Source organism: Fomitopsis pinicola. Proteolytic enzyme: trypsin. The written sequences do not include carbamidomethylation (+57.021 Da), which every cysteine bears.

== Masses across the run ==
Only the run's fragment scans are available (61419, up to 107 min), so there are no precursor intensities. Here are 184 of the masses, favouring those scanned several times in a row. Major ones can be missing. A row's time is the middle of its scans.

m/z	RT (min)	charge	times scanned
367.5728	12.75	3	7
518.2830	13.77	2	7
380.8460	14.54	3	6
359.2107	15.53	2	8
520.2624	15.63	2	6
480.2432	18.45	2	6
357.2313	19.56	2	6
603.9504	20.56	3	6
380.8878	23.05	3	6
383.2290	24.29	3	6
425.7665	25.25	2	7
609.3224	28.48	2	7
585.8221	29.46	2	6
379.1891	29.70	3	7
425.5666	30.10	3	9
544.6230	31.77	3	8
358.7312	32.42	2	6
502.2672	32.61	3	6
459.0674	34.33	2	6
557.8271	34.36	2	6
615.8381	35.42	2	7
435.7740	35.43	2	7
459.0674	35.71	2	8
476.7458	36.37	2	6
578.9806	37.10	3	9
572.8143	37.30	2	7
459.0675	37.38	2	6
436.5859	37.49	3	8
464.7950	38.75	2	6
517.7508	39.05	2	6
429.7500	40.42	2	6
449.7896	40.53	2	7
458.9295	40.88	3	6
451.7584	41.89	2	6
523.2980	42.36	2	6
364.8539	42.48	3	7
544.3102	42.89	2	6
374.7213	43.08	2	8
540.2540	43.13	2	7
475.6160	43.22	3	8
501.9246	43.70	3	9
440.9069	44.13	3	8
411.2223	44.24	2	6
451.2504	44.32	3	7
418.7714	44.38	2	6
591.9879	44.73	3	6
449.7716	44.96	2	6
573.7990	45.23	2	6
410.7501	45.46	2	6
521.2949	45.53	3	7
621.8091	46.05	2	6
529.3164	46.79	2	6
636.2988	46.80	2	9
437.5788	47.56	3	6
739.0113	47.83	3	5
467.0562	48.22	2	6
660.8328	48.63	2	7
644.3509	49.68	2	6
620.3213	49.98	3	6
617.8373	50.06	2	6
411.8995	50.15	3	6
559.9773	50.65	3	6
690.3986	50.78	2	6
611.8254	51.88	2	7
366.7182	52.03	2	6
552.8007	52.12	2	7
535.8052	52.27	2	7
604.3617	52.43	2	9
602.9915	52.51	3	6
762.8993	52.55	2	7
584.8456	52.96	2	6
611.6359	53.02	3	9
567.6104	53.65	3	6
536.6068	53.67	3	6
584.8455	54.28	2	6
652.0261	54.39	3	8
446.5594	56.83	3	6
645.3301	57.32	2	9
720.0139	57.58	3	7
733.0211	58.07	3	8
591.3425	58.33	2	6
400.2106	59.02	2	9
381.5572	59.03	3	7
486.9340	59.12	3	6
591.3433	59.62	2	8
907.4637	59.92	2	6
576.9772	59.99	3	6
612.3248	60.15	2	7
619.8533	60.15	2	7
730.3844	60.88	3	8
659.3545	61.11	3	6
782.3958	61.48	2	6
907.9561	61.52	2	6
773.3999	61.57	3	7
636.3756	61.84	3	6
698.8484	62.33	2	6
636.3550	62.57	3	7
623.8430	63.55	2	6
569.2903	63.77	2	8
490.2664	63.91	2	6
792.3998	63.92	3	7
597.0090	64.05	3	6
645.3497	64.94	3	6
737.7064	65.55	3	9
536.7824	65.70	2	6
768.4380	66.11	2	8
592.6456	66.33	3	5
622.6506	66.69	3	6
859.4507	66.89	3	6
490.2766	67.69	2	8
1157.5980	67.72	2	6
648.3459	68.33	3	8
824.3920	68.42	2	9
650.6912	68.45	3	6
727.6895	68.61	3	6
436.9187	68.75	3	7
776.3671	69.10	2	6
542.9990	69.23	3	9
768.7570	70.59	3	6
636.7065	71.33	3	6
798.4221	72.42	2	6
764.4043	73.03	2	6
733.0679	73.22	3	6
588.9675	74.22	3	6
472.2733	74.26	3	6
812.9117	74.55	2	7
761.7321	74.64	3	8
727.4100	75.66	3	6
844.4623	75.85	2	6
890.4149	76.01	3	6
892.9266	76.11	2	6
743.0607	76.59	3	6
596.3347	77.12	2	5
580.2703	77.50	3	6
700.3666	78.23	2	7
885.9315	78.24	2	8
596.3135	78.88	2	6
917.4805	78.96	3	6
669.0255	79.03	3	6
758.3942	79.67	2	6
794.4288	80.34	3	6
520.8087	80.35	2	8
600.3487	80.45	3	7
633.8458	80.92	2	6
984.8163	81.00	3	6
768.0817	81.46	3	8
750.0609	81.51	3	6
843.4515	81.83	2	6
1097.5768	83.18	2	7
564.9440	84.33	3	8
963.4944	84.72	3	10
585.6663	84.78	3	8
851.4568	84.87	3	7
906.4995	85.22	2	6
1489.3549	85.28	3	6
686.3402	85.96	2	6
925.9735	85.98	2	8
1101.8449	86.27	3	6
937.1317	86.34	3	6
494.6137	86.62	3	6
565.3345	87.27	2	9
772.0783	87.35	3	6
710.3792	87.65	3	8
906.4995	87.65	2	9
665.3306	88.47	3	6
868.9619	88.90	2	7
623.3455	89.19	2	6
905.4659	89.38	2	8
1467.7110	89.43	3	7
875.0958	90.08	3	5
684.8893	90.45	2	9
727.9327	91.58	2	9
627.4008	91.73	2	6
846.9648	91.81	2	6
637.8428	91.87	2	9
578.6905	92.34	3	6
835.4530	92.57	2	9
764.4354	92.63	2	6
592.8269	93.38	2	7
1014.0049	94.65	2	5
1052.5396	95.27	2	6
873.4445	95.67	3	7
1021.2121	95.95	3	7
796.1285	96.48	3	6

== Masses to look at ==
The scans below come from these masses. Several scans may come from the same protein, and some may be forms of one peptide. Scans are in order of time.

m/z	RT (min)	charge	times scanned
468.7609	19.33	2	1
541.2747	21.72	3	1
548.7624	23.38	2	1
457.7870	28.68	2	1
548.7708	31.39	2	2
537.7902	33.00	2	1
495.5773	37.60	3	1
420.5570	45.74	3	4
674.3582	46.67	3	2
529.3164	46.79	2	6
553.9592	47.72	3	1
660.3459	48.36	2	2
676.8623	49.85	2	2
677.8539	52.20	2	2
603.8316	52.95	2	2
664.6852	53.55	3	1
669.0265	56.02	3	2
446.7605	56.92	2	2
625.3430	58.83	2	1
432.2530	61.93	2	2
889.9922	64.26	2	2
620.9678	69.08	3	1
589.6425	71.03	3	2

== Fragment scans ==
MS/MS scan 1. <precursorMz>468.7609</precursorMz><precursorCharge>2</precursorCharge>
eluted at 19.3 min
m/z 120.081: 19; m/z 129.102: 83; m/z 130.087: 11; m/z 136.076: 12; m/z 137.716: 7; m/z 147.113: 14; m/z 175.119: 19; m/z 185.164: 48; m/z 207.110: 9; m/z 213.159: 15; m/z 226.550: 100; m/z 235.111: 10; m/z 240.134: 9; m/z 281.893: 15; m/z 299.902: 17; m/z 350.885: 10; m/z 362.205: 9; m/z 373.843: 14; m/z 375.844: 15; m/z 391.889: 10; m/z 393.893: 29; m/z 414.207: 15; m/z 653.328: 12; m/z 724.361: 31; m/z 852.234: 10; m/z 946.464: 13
ID: VLAYQASGK (90%)
Protein: E3 ubiquitin-protein ligase PEP5 (DAEQUDRAFT_765212, A0A165QT92, Daedalea quercina)
Assigned peaks:
- 129.102: y1-H2O
- 130.087: y1-NH3
- 136.076: Y immonium
- 147.113: y1
- 185.164: a2
- 213.159: b2
- 362.205: y4
- 653.328: y6
- 724.361: y7

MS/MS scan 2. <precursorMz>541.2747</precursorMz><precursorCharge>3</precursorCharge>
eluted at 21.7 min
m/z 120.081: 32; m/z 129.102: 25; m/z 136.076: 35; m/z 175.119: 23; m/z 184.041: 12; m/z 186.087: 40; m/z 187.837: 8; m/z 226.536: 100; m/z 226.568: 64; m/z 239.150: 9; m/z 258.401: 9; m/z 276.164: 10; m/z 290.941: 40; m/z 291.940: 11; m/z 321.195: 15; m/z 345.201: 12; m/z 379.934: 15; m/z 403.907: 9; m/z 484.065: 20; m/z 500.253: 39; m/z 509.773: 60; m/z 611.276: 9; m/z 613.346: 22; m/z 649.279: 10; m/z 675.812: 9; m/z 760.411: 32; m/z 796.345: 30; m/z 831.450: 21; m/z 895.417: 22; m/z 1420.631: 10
ID: QKQDQYAFISHTR (99%)
Protein: 3-ketoacyl-CoA thiolase (FOMPIDRAFT_1028059, S8EJ84, Fomitopsis schrenkii)
Assigned peaks:
- 120.081: b2-H2O 2+
- 136.076: Y immonium
- 175.119: y1
- 239.150: b2-H2O
- 276.164: y2
- 500.253: b4
- 611.276: b5-NH3
- 613.346: y5
- 760.411: y6
- 831.450: y7

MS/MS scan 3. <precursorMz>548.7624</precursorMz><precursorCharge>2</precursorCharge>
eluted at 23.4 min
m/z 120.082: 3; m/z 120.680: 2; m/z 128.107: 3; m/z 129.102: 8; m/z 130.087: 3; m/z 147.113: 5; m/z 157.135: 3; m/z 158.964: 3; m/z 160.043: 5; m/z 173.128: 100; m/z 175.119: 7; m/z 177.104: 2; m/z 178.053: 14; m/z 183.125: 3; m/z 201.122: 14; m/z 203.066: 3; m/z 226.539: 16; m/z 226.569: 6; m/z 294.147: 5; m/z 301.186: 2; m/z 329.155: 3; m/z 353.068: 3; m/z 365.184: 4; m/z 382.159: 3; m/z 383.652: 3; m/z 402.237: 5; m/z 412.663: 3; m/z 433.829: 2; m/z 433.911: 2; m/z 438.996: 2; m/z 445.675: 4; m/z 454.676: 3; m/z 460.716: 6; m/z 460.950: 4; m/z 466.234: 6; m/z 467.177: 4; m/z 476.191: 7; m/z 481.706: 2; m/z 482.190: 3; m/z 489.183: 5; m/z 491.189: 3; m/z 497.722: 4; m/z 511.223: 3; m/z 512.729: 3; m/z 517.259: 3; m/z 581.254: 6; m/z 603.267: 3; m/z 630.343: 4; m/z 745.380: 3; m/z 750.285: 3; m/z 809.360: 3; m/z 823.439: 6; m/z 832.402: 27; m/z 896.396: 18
ID: unassigned

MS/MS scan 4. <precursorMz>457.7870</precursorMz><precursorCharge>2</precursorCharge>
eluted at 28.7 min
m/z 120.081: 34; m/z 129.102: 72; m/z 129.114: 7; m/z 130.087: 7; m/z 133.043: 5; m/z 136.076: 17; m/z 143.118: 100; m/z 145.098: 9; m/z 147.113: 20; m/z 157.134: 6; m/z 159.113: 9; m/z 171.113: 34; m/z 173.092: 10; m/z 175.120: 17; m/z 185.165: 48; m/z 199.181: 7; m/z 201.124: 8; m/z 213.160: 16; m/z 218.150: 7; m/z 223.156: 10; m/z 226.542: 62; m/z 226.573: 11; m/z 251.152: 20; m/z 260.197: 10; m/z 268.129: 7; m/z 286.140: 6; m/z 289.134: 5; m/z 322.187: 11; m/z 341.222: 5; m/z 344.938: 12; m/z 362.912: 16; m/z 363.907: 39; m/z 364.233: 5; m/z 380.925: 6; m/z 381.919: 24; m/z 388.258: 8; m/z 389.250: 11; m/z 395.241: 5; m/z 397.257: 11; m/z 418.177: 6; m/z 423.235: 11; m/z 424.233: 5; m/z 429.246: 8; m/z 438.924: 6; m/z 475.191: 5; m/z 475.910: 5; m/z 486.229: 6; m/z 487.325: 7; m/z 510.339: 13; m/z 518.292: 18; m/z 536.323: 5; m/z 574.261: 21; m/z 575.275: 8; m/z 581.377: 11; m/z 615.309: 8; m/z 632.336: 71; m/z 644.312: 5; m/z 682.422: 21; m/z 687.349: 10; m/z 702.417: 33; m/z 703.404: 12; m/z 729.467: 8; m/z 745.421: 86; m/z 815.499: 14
ID: VLSQVGLAK (99%)
Protein: 3-ketoacyl-CoA thiolase (FOMPIDRAFT_1028059, S8EJ84, Fomitopsis schrenkii)
Assigned peaks:
- 129.102: y1-H2O
- 130.087: y1-NH3
- 147.113: y1
- 185.165: a2
- 201.124: y2-NH3
- 213.160: b2
- 218.150: y2
- 388.258: y4
- 487.325: y5
- 702.417: y7
- 815.499: y8
Likely interfering peptide: CKEVGITALHIK [z=3] - y2 260.197, b2 289.134, y3 397.257, b3 418.177, y4 510.339, y5 581.377, y6 682.422, b6 687.349

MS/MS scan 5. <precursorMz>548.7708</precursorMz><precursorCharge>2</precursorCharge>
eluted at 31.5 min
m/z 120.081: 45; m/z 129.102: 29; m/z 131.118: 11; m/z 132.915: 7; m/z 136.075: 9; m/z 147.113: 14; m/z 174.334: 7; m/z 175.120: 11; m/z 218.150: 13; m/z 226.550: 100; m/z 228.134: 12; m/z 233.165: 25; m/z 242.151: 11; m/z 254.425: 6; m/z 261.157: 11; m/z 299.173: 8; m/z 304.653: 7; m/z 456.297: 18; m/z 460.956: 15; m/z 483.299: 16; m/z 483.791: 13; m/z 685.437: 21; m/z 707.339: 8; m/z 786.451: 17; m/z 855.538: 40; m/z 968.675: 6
ID: FLEM(+15.99)GVADAK (90%)
Protein: Cytochrome P450 (FOMPIDRAFT_91063, S8FNY4, Fomitopsis schrenkii)
Assigned peaks:
- 120.081: F immonium
- 129.102: y1-H2O
- 147.113: y1
- 218.150: y2
- 228.134: internal GVA
- 233.165: a2
- 261.157: b2
- 707.339: y7

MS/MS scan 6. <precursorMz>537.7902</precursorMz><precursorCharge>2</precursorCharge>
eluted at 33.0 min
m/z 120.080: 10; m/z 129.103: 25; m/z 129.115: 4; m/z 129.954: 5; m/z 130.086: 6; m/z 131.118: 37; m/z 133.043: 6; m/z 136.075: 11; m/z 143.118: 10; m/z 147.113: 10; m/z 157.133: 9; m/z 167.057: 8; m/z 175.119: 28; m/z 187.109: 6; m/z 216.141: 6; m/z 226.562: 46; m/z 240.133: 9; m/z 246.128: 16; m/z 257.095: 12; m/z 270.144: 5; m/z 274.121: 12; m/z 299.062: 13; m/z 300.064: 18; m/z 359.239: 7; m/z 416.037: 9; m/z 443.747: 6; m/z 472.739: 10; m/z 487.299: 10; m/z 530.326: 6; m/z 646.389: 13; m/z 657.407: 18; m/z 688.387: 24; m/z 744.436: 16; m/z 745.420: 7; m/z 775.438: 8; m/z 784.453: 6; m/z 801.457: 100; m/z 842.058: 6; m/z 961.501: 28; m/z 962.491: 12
ID: LCGSGLQAIR (99%)
Protein: 3-ketoacyl-CoA thiolase (FOMPIDRAFT_1028059, S8EJ84, Fomitopsis schrenkii)
Assigned peaks:
- 129.115: R immonium
- 133.043: C(cam) immonium
- 175.119: y1
- 246.128: a2
- 274.121: b2
- 359.239: y3
- 472.739: y9-NH3 2+
- 487.299: y4
- 657.407: y6
- 744.436: y7
- 801.457: y8

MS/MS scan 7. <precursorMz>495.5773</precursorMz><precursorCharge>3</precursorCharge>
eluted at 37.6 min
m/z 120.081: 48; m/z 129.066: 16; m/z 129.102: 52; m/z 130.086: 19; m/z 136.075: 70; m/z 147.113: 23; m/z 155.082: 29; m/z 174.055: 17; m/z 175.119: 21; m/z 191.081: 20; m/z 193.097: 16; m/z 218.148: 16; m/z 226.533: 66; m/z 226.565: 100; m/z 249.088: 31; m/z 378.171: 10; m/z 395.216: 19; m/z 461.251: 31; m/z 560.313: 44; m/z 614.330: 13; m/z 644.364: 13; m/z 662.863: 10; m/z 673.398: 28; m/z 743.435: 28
ID: QAGYFEHASYLAK (85%); or something else (15%)
Protein: E3 ubiquitin-protein ligase PEP5 (DAEQUDRAFT_765212, A0A165QT92, Daedalea quercina)
Assigned peaks:
- 120.081: F immonium
- 129.102: y1-H2O
- 130.086: y1-NH3
- 136.075: Y immonium
- 147.113: y1
- 218.148: y2
- 395.216: y7 2+

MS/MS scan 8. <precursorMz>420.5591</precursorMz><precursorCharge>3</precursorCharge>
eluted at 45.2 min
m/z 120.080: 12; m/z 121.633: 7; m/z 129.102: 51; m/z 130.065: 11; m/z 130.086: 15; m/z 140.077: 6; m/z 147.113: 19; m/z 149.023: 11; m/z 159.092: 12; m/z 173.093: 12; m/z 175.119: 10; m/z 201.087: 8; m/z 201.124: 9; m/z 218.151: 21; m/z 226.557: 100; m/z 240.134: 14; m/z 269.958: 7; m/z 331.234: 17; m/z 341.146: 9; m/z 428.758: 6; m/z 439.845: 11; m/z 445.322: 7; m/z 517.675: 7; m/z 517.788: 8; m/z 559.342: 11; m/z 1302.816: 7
ID: AEKEGWDILAK (95%)
Protein: 3-ketoacyl-CoA thiolase (FOMPIDRAFT_1028059, S8EJ84, Fomitopsis schrenkii)
Assigned peaks:
- 129.102: y1-H2O
- 130.086: y1-NH3
- 147.113: y1
- 159.092: W immonium
- 173.093: a2
- 201.087: b2
- 201.124: y2-NH3
- 218.151: y2
- 331.234: y3
- 559.342: y5

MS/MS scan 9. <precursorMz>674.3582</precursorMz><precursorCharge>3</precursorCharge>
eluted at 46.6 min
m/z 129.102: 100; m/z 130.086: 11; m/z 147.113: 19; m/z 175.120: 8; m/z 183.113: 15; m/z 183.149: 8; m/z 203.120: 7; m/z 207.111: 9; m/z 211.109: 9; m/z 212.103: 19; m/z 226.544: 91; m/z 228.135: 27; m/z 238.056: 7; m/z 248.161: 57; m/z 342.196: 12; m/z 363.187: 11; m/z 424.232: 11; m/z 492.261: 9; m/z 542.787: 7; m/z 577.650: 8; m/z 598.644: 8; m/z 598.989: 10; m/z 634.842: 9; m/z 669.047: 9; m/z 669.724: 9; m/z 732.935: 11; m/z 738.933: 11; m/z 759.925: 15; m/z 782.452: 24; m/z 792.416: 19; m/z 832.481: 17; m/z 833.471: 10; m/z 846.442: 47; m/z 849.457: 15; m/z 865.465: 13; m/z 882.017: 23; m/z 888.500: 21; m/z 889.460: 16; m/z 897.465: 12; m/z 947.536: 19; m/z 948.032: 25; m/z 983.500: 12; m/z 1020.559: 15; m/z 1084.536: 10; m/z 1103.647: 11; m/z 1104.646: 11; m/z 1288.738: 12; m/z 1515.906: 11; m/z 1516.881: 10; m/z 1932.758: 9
ID: INPNGGSIALTHPLGM(+15.99)TGVR (90%)
Protein: 3-ketoacyl-CoA thiolase (FOMPIDRAFT_1028059, S8EJ84, Fomitopsis schrenkii)
Assigned peaks:
- 175.120: y1
- 211.109: b2-NH3
- 228.135: b2
- 492.261: y9 2+
- 542.787: y10 2+
- 634.842: y12 2+
- 782.452: y8-CH4SO
- 846.442: y8
- 865.465: y18-CH4SO 2+
- 897.465: y18 2+
- 983.500: y9
- 1020.559: b11-H2O
- 1084.536: y10

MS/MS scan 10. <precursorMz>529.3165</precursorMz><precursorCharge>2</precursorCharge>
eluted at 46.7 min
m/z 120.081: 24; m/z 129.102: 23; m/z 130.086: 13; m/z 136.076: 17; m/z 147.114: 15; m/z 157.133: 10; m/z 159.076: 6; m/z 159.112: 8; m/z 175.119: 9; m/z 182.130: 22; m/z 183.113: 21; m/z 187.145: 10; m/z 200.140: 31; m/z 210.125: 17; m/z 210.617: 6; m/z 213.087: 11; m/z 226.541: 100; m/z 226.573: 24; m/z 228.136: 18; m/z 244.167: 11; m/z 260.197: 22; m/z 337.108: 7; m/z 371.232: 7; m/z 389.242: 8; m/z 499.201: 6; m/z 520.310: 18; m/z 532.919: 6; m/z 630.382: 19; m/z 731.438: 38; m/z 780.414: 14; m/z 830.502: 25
ID: QVVTGLAELK (99%)
Protein: 3-ketoacyl-CoA thiolase (FOMPIDRAFT_1028059, S8EJ84, Fomitopsis schrenkii)
Assigned peaks:
- 129.102: y1-H2O
- 130.086: y1-NH3
- 147.114: y1
- 159.076: internal TG
- 200.140: a2
- 210.125: b2-H2O
- 228.136: b2
- 260.197: y2
- 371.232: y3-H2O
- 389.242: y3
- 520.310: precursor-H2O 2+
- 630.382: y6
- 731.438: y7
- 830.502: y8

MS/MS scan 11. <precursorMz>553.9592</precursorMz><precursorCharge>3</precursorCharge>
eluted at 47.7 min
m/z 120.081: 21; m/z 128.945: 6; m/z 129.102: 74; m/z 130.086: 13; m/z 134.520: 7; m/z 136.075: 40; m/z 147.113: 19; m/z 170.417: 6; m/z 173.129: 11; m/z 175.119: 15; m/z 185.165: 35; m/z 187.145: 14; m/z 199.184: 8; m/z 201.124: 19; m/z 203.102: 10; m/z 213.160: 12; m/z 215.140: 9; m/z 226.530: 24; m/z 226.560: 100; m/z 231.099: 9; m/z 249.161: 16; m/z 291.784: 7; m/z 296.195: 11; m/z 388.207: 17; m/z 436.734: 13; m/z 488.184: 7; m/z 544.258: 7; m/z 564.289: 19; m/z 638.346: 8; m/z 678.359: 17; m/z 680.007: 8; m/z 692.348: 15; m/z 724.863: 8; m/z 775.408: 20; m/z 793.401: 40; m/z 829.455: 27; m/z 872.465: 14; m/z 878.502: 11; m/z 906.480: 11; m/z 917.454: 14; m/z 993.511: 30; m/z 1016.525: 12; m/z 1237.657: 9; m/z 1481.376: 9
ID: VLGDMKVDEAEQVVK (90%)
Protein: Hsp90 chaperone protein kinase-targeting subunit (FOMPIDRAFT_1026086, S8EYZ3, Fomitopsis schrenkii)
Assigned peaks:
- 129.102: y1-H2O
- 130.086: y1-NH3
- 147.113: y1
- 173.129: y3 2+
- 185.165: a2
- 213.160: b2
- 917.454: y8
- 1016.525: y9

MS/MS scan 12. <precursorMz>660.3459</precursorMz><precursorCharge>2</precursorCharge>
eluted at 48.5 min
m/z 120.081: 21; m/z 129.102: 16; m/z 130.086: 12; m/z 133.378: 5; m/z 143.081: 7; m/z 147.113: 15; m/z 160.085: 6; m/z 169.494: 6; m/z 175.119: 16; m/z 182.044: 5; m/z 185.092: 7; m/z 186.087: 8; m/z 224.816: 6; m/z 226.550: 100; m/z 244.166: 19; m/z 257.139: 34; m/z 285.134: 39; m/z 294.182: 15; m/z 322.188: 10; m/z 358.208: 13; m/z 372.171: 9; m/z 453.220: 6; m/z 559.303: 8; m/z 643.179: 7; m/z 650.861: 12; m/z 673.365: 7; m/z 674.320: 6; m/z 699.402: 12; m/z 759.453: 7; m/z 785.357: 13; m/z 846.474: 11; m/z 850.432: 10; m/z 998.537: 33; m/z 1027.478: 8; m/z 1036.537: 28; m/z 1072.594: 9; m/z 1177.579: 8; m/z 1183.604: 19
ID: AATTEFEVINPK (95%)
Protein: Hsp90 chaperone protein kinase-targeting subunit (FOMPIDRAFT_1026086, S8EYZ3, Fomitopsis schrenkii)
Assigned peaks:
- 120.081: F immonium
- 129.102: y1-H2O
- 130.086: y1-NH3
- 143.081: b2
- 147.113: y1
- 244.166: y2
- 358.208: y3
- 699.402: y6
- 846.474: y7
Likely interfering peptide: HFSVEGQLEFK [z=2] - b2 285.134, y2 294.182, b7 785.357, y7 850.432, b9 1027.478, y9 1036.537, y10 1183.604

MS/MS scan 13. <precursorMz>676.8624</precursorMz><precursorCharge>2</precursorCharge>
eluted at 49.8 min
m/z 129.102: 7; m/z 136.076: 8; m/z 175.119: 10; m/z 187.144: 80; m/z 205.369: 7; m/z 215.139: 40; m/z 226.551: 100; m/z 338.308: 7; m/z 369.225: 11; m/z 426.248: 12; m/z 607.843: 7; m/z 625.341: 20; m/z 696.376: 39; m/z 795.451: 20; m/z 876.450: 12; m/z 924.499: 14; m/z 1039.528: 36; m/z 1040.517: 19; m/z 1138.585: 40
ID: TIVDEVAAQGPPR (99%)
Protein: Hsp90 chaperone protein kinase-targeting subunit (FOMPIDRAFT_1026086, S8EYZ3, Fomitopsis schrenkii)
Assigned peaks:
- 175.119: y1
- 187.144: a2
- 215.139: b2
- 369.225: y3
- 426.248: y4
- 625.341: y6
- 696.376: y7
- 795.451: y8
- 924.499: y9
- 1039.528: y10
- 1138.585: y11

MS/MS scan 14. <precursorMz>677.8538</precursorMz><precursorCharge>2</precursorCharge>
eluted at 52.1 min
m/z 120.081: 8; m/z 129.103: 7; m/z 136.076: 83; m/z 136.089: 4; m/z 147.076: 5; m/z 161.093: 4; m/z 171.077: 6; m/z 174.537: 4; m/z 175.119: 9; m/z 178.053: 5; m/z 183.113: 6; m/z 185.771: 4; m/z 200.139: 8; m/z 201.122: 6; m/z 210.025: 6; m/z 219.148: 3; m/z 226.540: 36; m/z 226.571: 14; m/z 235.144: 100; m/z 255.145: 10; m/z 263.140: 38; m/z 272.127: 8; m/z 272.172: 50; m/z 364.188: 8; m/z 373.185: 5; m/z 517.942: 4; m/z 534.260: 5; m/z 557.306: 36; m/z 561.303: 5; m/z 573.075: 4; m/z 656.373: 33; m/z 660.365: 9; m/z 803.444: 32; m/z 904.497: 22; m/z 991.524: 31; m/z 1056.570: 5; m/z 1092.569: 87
ID: YVTSTFVGVEPR (99%)
Protein: 3-ketoacyl-CoA thiolase (FOMPIDRAFT_1028059, S8EJ84, Fomitopsis schrenkii)
Assigned peaks:
- 120.081: F immonium
- 136.076: Y immonium
- 175.119: y1
- 183.113: internal VT-H2O
- 201.122: internal VT
- 235.144: a2
- 255.145: y2-NH3
- 263.140: b2
- 272.172: y2
- 364.188: b3
- 534.260: b5-H2O
- 557.306: y5
- 656.373: y6
- 803.444: y7
- 904.497: y8
- 991.524: y9
- 1092.569: y10

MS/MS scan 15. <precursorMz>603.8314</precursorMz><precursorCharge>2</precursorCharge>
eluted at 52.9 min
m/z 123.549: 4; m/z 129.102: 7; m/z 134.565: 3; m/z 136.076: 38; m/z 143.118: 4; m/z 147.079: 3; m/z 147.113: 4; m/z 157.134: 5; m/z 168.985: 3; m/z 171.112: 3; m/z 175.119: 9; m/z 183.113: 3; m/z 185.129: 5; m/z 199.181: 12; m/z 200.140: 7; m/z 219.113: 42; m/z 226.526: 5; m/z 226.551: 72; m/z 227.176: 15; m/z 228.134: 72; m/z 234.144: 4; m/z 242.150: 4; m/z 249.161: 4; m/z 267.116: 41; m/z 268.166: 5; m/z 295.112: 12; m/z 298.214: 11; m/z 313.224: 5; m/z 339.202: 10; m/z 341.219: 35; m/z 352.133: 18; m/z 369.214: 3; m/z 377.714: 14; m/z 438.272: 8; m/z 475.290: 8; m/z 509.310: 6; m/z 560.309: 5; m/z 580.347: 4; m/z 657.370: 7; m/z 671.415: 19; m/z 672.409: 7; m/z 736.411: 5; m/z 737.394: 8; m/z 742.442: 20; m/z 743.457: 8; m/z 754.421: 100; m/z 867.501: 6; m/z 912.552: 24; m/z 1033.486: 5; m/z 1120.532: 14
ID: YMGIAPVAAVSK (99%)
Protein: 3-ketoacyl-CoA thiolase (FOMPIDRAFT_1028059, S8EJ84, Fomitopsis schrenkii)
Assigned peaks:
- 129.102: y1-H2O
- 136.076: Y immonium
- 147.113: y1
- 234.144: y2
- 242.150: internal GIA
- 267.116: a2
- 268.166: internal APV
- 295.112: b2
- 339.202: internal GIAP
- 352.133: b3
- 438.272: internal PVAAV
- 475.290: y5
- 671.415: y7
- 742.442: y8
- 912.552: y10
Likely interfering peptide: LNLIPPGQTVR [z=2] - y1 175.119, b2 228.134, b3 341.219, y6 657.370, y7 754.421, y8 867.501

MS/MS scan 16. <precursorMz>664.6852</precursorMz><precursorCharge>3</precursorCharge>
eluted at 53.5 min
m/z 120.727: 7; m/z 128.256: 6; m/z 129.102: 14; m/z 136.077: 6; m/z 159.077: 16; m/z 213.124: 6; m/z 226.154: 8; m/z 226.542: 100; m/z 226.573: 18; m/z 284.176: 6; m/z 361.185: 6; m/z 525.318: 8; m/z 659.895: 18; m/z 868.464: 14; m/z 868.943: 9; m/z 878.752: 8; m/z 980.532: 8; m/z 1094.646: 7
ID: TGVEGDDPKLGDALVAGLHK (60%); or something else (40%)
Protein: Hsp90 chaperone protein kinase-targeting subunit (FOMPIDRAFT_1026086, S8EYZ3, Fomitopsis schrenkii), if the peptide is right
Assigned peaks:
- 129.102: y1-H2O
- 159.077: b2
- 284.176: y2
- 525.318: y5
- 659.895: y13 2+

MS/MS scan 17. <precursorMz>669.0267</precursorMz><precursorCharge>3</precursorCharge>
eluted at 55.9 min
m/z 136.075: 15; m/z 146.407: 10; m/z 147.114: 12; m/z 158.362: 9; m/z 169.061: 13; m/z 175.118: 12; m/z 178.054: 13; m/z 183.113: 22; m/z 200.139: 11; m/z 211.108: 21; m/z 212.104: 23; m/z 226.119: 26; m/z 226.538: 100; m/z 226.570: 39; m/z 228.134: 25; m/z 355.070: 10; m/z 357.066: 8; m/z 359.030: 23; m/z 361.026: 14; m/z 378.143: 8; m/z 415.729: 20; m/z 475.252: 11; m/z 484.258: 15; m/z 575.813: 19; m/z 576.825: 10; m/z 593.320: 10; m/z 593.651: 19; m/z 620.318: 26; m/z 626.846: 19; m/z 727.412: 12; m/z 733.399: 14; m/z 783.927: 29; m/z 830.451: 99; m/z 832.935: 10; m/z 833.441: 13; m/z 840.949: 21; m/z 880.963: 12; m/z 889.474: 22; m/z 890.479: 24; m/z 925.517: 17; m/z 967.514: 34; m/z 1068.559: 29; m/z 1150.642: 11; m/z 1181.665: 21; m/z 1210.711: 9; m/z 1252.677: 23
Against scan 9, this peptide measures about 15.99 Da lighter. Recurring here: scan 9's b2 and y1. Shifted by that mass, divided by the ion's charge: that scan's y8 to 830.451, y9 to 967.514, y9 2+ to 484.258, y10 to 1068.559, y12 2+ to 626.846.
ID: INPNGGSIALTHPLGMTGVR (99%)
Protein: 3-ketoacyl-CoA thiolase (FOMPIDRAFT_1028059, S8EJ84, Fomitopsis schrenkii)
Assigned peaks:
- 175.118: y1
- 200.139: a2
- 211.108: b2-NH3
- 212.104: internal NP
- 228.134: b2
- 415.729: y8 2+
- 475.252: y9-H2O 2+
- 484.258: y9 2+
- 593.320: y18 3+
- 593.651: y18 3+ isotope
- 620.318: y6
- 626.846: y12 2+
- 733.399: y7
- 783.927: y16 2+
- 830.451: y8
- 840.949: y17 2+
- 880.963: y18-NH3 2+
- 889.474: y18 2+
- 967.514: y9
- 1068.559: y10
- 1181.665: y11
- 1252.677: y12

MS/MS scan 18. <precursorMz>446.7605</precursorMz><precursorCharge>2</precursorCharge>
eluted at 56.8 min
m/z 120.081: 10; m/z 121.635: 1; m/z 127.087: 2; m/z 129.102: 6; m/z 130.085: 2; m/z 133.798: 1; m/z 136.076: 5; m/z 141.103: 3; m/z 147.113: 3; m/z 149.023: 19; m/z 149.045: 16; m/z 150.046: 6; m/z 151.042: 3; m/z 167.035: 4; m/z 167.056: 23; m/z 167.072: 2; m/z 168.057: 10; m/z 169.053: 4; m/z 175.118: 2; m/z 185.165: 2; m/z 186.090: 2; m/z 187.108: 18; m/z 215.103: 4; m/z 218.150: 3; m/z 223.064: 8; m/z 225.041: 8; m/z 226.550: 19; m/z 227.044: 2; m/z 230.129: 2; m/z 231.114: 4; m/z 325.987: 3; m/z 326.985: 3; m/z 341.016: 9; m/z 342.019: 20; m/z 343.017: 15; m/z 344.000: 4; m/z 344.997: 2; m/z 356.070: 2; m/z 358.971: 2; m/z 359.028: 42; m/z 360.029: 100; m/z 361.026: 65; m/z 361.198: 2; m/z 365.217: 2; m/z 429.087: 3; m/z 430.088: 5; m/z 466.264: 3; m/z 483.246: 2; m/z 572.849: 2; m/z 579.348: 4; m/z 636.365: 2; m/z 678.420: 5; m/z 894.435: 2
ID: DVVLTFAK (65%); or DVVITFAK (25%)
Protein: 3-ketoacyl-CoA thiolase (FOMPIDRAFT_1028059, S8EJ84, Fomitopsis schrenkii)
Assigned peaks, taking the likeliest candidate:
- 120.081: F immonium
- 129.102: y1-H2O
- 130.085: y1-NH3
- 147.113: y1
- 187.108: a2
- 215.103: b2
- 218.150: y2
- 365.217: y3
- 466.264: y4
- 579.348: y5
- 678.420: y6

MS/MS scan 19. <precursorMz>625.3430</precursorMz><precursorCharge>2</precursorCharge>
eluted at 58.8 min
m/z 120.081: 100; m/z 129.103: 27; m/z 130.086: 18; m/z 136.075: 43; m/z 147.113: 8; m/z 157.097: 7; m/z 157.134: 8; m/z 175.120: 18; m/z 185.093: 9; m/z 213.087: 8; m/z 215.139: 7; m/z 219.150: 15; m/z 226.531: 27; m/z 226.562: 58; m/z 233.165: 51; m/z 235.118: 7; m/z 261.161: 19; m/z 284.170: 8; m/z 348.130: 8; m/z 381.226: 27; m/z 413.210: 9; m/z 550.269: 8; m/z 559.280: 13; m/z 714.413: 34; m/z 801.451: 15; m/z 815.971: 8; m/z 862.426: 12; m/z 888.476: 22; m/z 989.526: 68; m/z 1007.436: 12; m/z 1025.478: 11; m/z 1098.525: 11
ID: FLTSSPELLSR (99%)
Protein: E3 ubiquitin-protein ligase PEP5 (DAEQUDRAFT_765212, A0A165QT92, Daedalea quercina)
Assigned peaks:
- 120.081: F immonium
- 157.097: internal SP-CO
- 175.120: y1
- 185.093: internal SP
- 215.139: internal LT
- 233.165: a2
- 261.161: b2
- 714.413: y6
- 801.451: y7
- 888.476: y8
- 989.526: y9

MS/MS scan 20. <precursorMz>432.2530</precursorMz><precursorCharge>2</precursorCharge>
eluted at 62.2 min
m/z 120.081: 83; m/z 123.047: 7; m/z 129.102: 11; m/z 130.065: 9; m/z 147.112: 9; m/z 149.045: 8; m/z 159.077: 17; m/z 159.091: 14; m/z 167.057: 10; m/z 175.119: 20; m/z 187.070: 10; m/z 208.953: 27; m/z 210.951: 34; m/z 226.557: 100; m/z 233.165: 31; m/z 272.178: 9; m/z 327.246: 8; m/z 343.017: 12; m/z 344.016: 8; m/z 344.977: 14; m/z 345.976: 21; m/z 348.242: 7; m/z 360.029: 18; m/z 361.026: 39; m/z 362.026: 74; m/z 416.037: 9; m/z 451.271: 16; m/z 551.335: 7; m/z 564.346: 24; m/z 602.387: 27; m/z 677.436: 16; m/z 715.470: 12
ID: DALLYLR (90%)
Protein: E3 ubiquitin-protein ligase PEP5 (DAEQUDRAFT_765212, A0A165QT92, Daedalea quercina)
Assigned peaks:
- 159.077: a2
- 175.119: y1
- 187.070: b2
- 451.271: y3
- 564.346: y4
- 677.436: y5

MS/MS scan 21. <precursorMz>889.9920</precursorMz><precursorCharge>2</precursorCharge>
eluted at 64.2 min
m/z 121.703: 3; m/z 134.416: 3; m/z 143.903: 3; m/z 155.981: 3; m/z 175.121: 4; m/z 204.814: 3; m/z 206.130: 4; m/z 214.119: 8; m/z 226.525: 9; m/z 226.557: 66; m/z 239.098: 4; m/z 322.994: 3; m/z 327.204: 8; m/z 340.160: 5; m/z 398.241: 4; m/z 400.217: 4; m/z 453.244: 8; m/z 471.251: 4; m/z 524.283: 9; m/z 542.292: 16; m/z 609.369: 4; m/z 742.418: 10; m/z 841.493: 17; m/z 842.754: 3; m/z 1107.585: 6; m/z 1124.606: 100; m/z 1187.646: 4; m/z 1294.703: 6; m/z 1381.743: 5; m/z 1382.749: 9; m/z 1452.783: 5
ID: AAALASGIPADVPVSAVNR (99%)
Protein: 3-ketoacyl-CoA thiolase (FOMPIDRAFT_1028059, S8EJ84, Fomitopsis schrenkii)
Assigned peaks:
- 175.121: y1
- 214.119: b3
- 327.204: b4
- 398.241: b5
- 524.283: b7-H2O
- 542.292: b7
- 742.418: y7
- 841.493: y8
- 1107.585: y11-NH3
- 1124.606: y11
- 1294.703: y13
- 1381.743: y14
- 1452.783: y15

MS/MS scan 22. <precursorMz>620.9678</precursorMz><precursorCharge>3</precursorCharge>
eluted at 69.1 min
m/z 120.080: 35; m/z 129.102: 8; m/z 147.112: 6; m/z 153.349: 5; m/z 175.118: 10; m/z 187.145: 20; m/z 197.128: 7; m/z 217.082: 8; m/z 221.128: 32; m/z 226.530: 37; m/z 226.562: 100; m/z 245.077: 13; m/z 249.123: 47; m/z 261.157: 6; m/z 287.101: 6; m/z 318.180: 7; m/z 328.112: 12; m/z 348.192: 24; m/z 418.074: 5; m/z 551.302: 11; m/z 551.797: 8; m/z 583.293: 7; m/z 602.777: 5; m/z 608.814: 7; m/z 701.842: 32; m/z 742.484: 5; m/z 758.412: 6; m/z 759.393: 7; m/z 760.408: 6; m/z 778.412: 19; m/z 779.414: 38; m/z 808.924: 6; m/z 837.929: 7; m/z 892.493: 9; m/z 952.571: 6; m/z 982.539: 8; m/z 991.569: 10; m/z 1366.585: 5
ID: DETIWDNPSVFRPER (90%)
Protein: Cytochrome P450 (FOMPIDRAFT_91063, S8FNY4, Fomitopsis schrenkii)
Assigned peaks:
- 120.080: F immonium
- 175.118: y1
- 217.082: a2
- 245.077: b2
- 328.112: b3-H2O
- 551.302: y9 2+
- 608.814: y10 2+
- 701.842: y11 2+
- 808.924: y13 2+

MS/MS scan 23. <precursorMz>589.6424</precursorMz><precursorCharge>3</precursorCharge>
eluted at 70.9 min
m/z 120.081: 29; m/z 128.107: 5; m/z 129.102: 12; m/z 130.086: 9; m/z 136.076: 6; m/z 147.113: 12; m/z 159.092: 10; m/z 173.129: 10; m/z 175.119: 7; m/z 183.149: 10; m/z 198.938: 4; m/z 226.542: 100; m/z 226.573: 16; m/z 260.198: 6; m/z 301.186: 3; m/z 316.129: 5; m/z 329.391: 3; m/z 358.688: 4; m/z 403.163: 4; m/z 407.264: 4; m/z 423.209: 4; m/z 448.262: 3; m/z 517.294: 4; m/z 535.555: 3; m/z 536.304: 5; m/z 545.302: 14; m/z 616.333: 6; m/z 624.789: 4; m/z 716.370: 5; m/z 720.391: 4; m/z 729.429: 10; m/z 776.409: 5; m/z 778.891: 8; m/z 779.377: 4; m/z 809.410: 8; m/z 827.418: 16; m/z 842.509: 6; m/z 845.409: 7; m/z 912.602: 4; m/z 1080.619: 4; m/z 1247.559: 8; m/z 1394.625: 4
ID: LPLRGYEESWEFIK (99%)
Protein: Hsp90 chaperone protein kinase-targeting subunit (FOMPIDRAFT_1026086, S8EYZ3, Fomitopsis schrenkii)
Assigned peaks:
- 120.081: F immonium
- 129.102: y1-H2O
- 130.086: y1-NH3
- 136.076: Y immonium
- 147.113: y1
- 159.092: W immonium
- 183.149: a2
- 260.198: y2
- 403.163: internal ESW
- 407.264: y3
- 536.304: y4
- 716.370: internal PLRGYE
- 778.891: y12 2+
- 809.410: y6
- 827.418: y13 2+

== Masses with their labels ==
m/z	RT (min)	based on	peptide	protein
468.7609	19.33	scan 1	VLAYQASGK	E3 ubiquitin-protein ligase PEP5 (A0A165QT92)
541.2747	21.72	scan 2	QKQDQYAFISHTR	3-ketoacyl-CoA thiolase (S8EJ84)
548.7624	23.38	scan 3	no label	-
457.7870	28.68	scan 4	VLSQVGLAK	3-ketoacyl-CoA thiolase (S8EJ84)
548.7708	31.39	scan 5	FLEM(+15.99)GVADAK	Cytochrome P450 (S8FNY4)
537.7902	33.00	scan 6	LCGSGLQAIR	3-ketoacyl-CoA thiolase (S8EJ84)
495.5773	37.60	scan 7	QAGYFEHASYLAK	E3 ubiquitin-protein ligase PEP5 (A0A165QT92)
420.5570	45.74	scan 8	AEKEGWDILAK	3-ketoacyl-CoA thiolase (S8EJ84)
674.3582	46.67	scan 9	INPNGGSIALTHPLGM(+15.99)TGVR	3-ketoacyl-CoA thiolase (S8EJ84)
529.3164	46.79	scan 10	QVVTGLAELK	3-ketoacyl-CoA thiolase (S8EJ84)
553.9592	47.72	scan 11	VLGDMKVDEAEQVVK	Hsp90 chaperone protein kinase-targeting subunit (S8EYZ3)
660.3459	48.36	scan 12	AATTEFEVINPK	Hsp90 chaperone protein kinase-targeting subunit (S8EYZ3)
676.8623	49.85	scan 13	TIVDEVAAQGPPR	Hsp90 chaperone protein kinase-targeting subunit (S8EYZ3)
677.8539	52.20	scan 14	YVTSTFVGVEPR	3-ketoacyl-CoA thiolase (S8EJ84)
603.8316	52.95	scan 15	YMGIAPVAAVSK	3-ketoacyl-CoA thiolase (S8EJ84)
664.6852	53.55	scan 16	TGVEGDDPKLGDALVAGLHK (uncertain)	Hsp90 chaperone protein kinase-targeting subunit (S8EYZ3), if the peptide is right
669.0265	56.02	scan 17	INPNGGSIALTHPLGMTGVR	3-ketoacyl-CoA thiolase (S8EJ84)
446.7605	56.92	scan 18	DVVLTFAK (I or L uncertain)	3-ketoacyl-CoA thiolase (S8EJ84)
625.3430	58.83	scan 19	FLTSSPELLSR	E3 ubiquitin-protein ligase PEP5 (A0A165QT92)
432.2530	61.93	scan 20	DALLYLR	E3 ubiquitin-protein ligase PEP5 (A0A165QT92)
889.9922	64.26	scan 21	AAALASGIPADVPVSAVNR	3-ketoacyl-CoA thiolase (S8EJ84)
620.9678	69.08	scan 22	DETIWDNPSVFRPER	Cytochrome P450 (S8FNY4)
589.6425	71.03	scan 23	LPLRGYEESWEFIK	Hsp90 chaperone protein kinase-targeting subunit (S8EYZ3)

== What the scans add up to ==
- Scans 1, 7, 19 and 20: 4 peptides of E3 ubiquitin-protein ligase PEP5 (DAEQUDRAFT_765212, A0A165QT92, Daedalea quercina). These scans cover residues 219-227, 515-527, 548-554 and 845-855 of its 1036 residues.
- Scans 2, 4, 6, 8, 9, 10, 14, 15, 17, 18 and 21: 10 peptides of 3-ketoacyl-CoA thiolase (FOMPIDRAFT_1028059, S8EJ84, Fomitopsis schrenkii). These scans cover residues 18-25, 83-111, 176-188, 265-308 and 338-367 of its 395 residues.
- Scans 5 and 22: 2 peptides of Cytochrome P450 (FOMPIDRAFT_91063, S8FNY4, Fomitopsis schrenkii). These scans cover residues 357-381 of its 474 residues.
- Scans 11, 12, 13 and 23: 4 peptides of Hsp90 chaperone protein kinase-targeting subunit (FOMPIDRAFT_1026086, S8EYZ3, Fomitopsis schrenkii). These scans cover residues 68-80, 208-219, 255-268 and 440-454 of its 483 residues. Scan 16 may belong here too.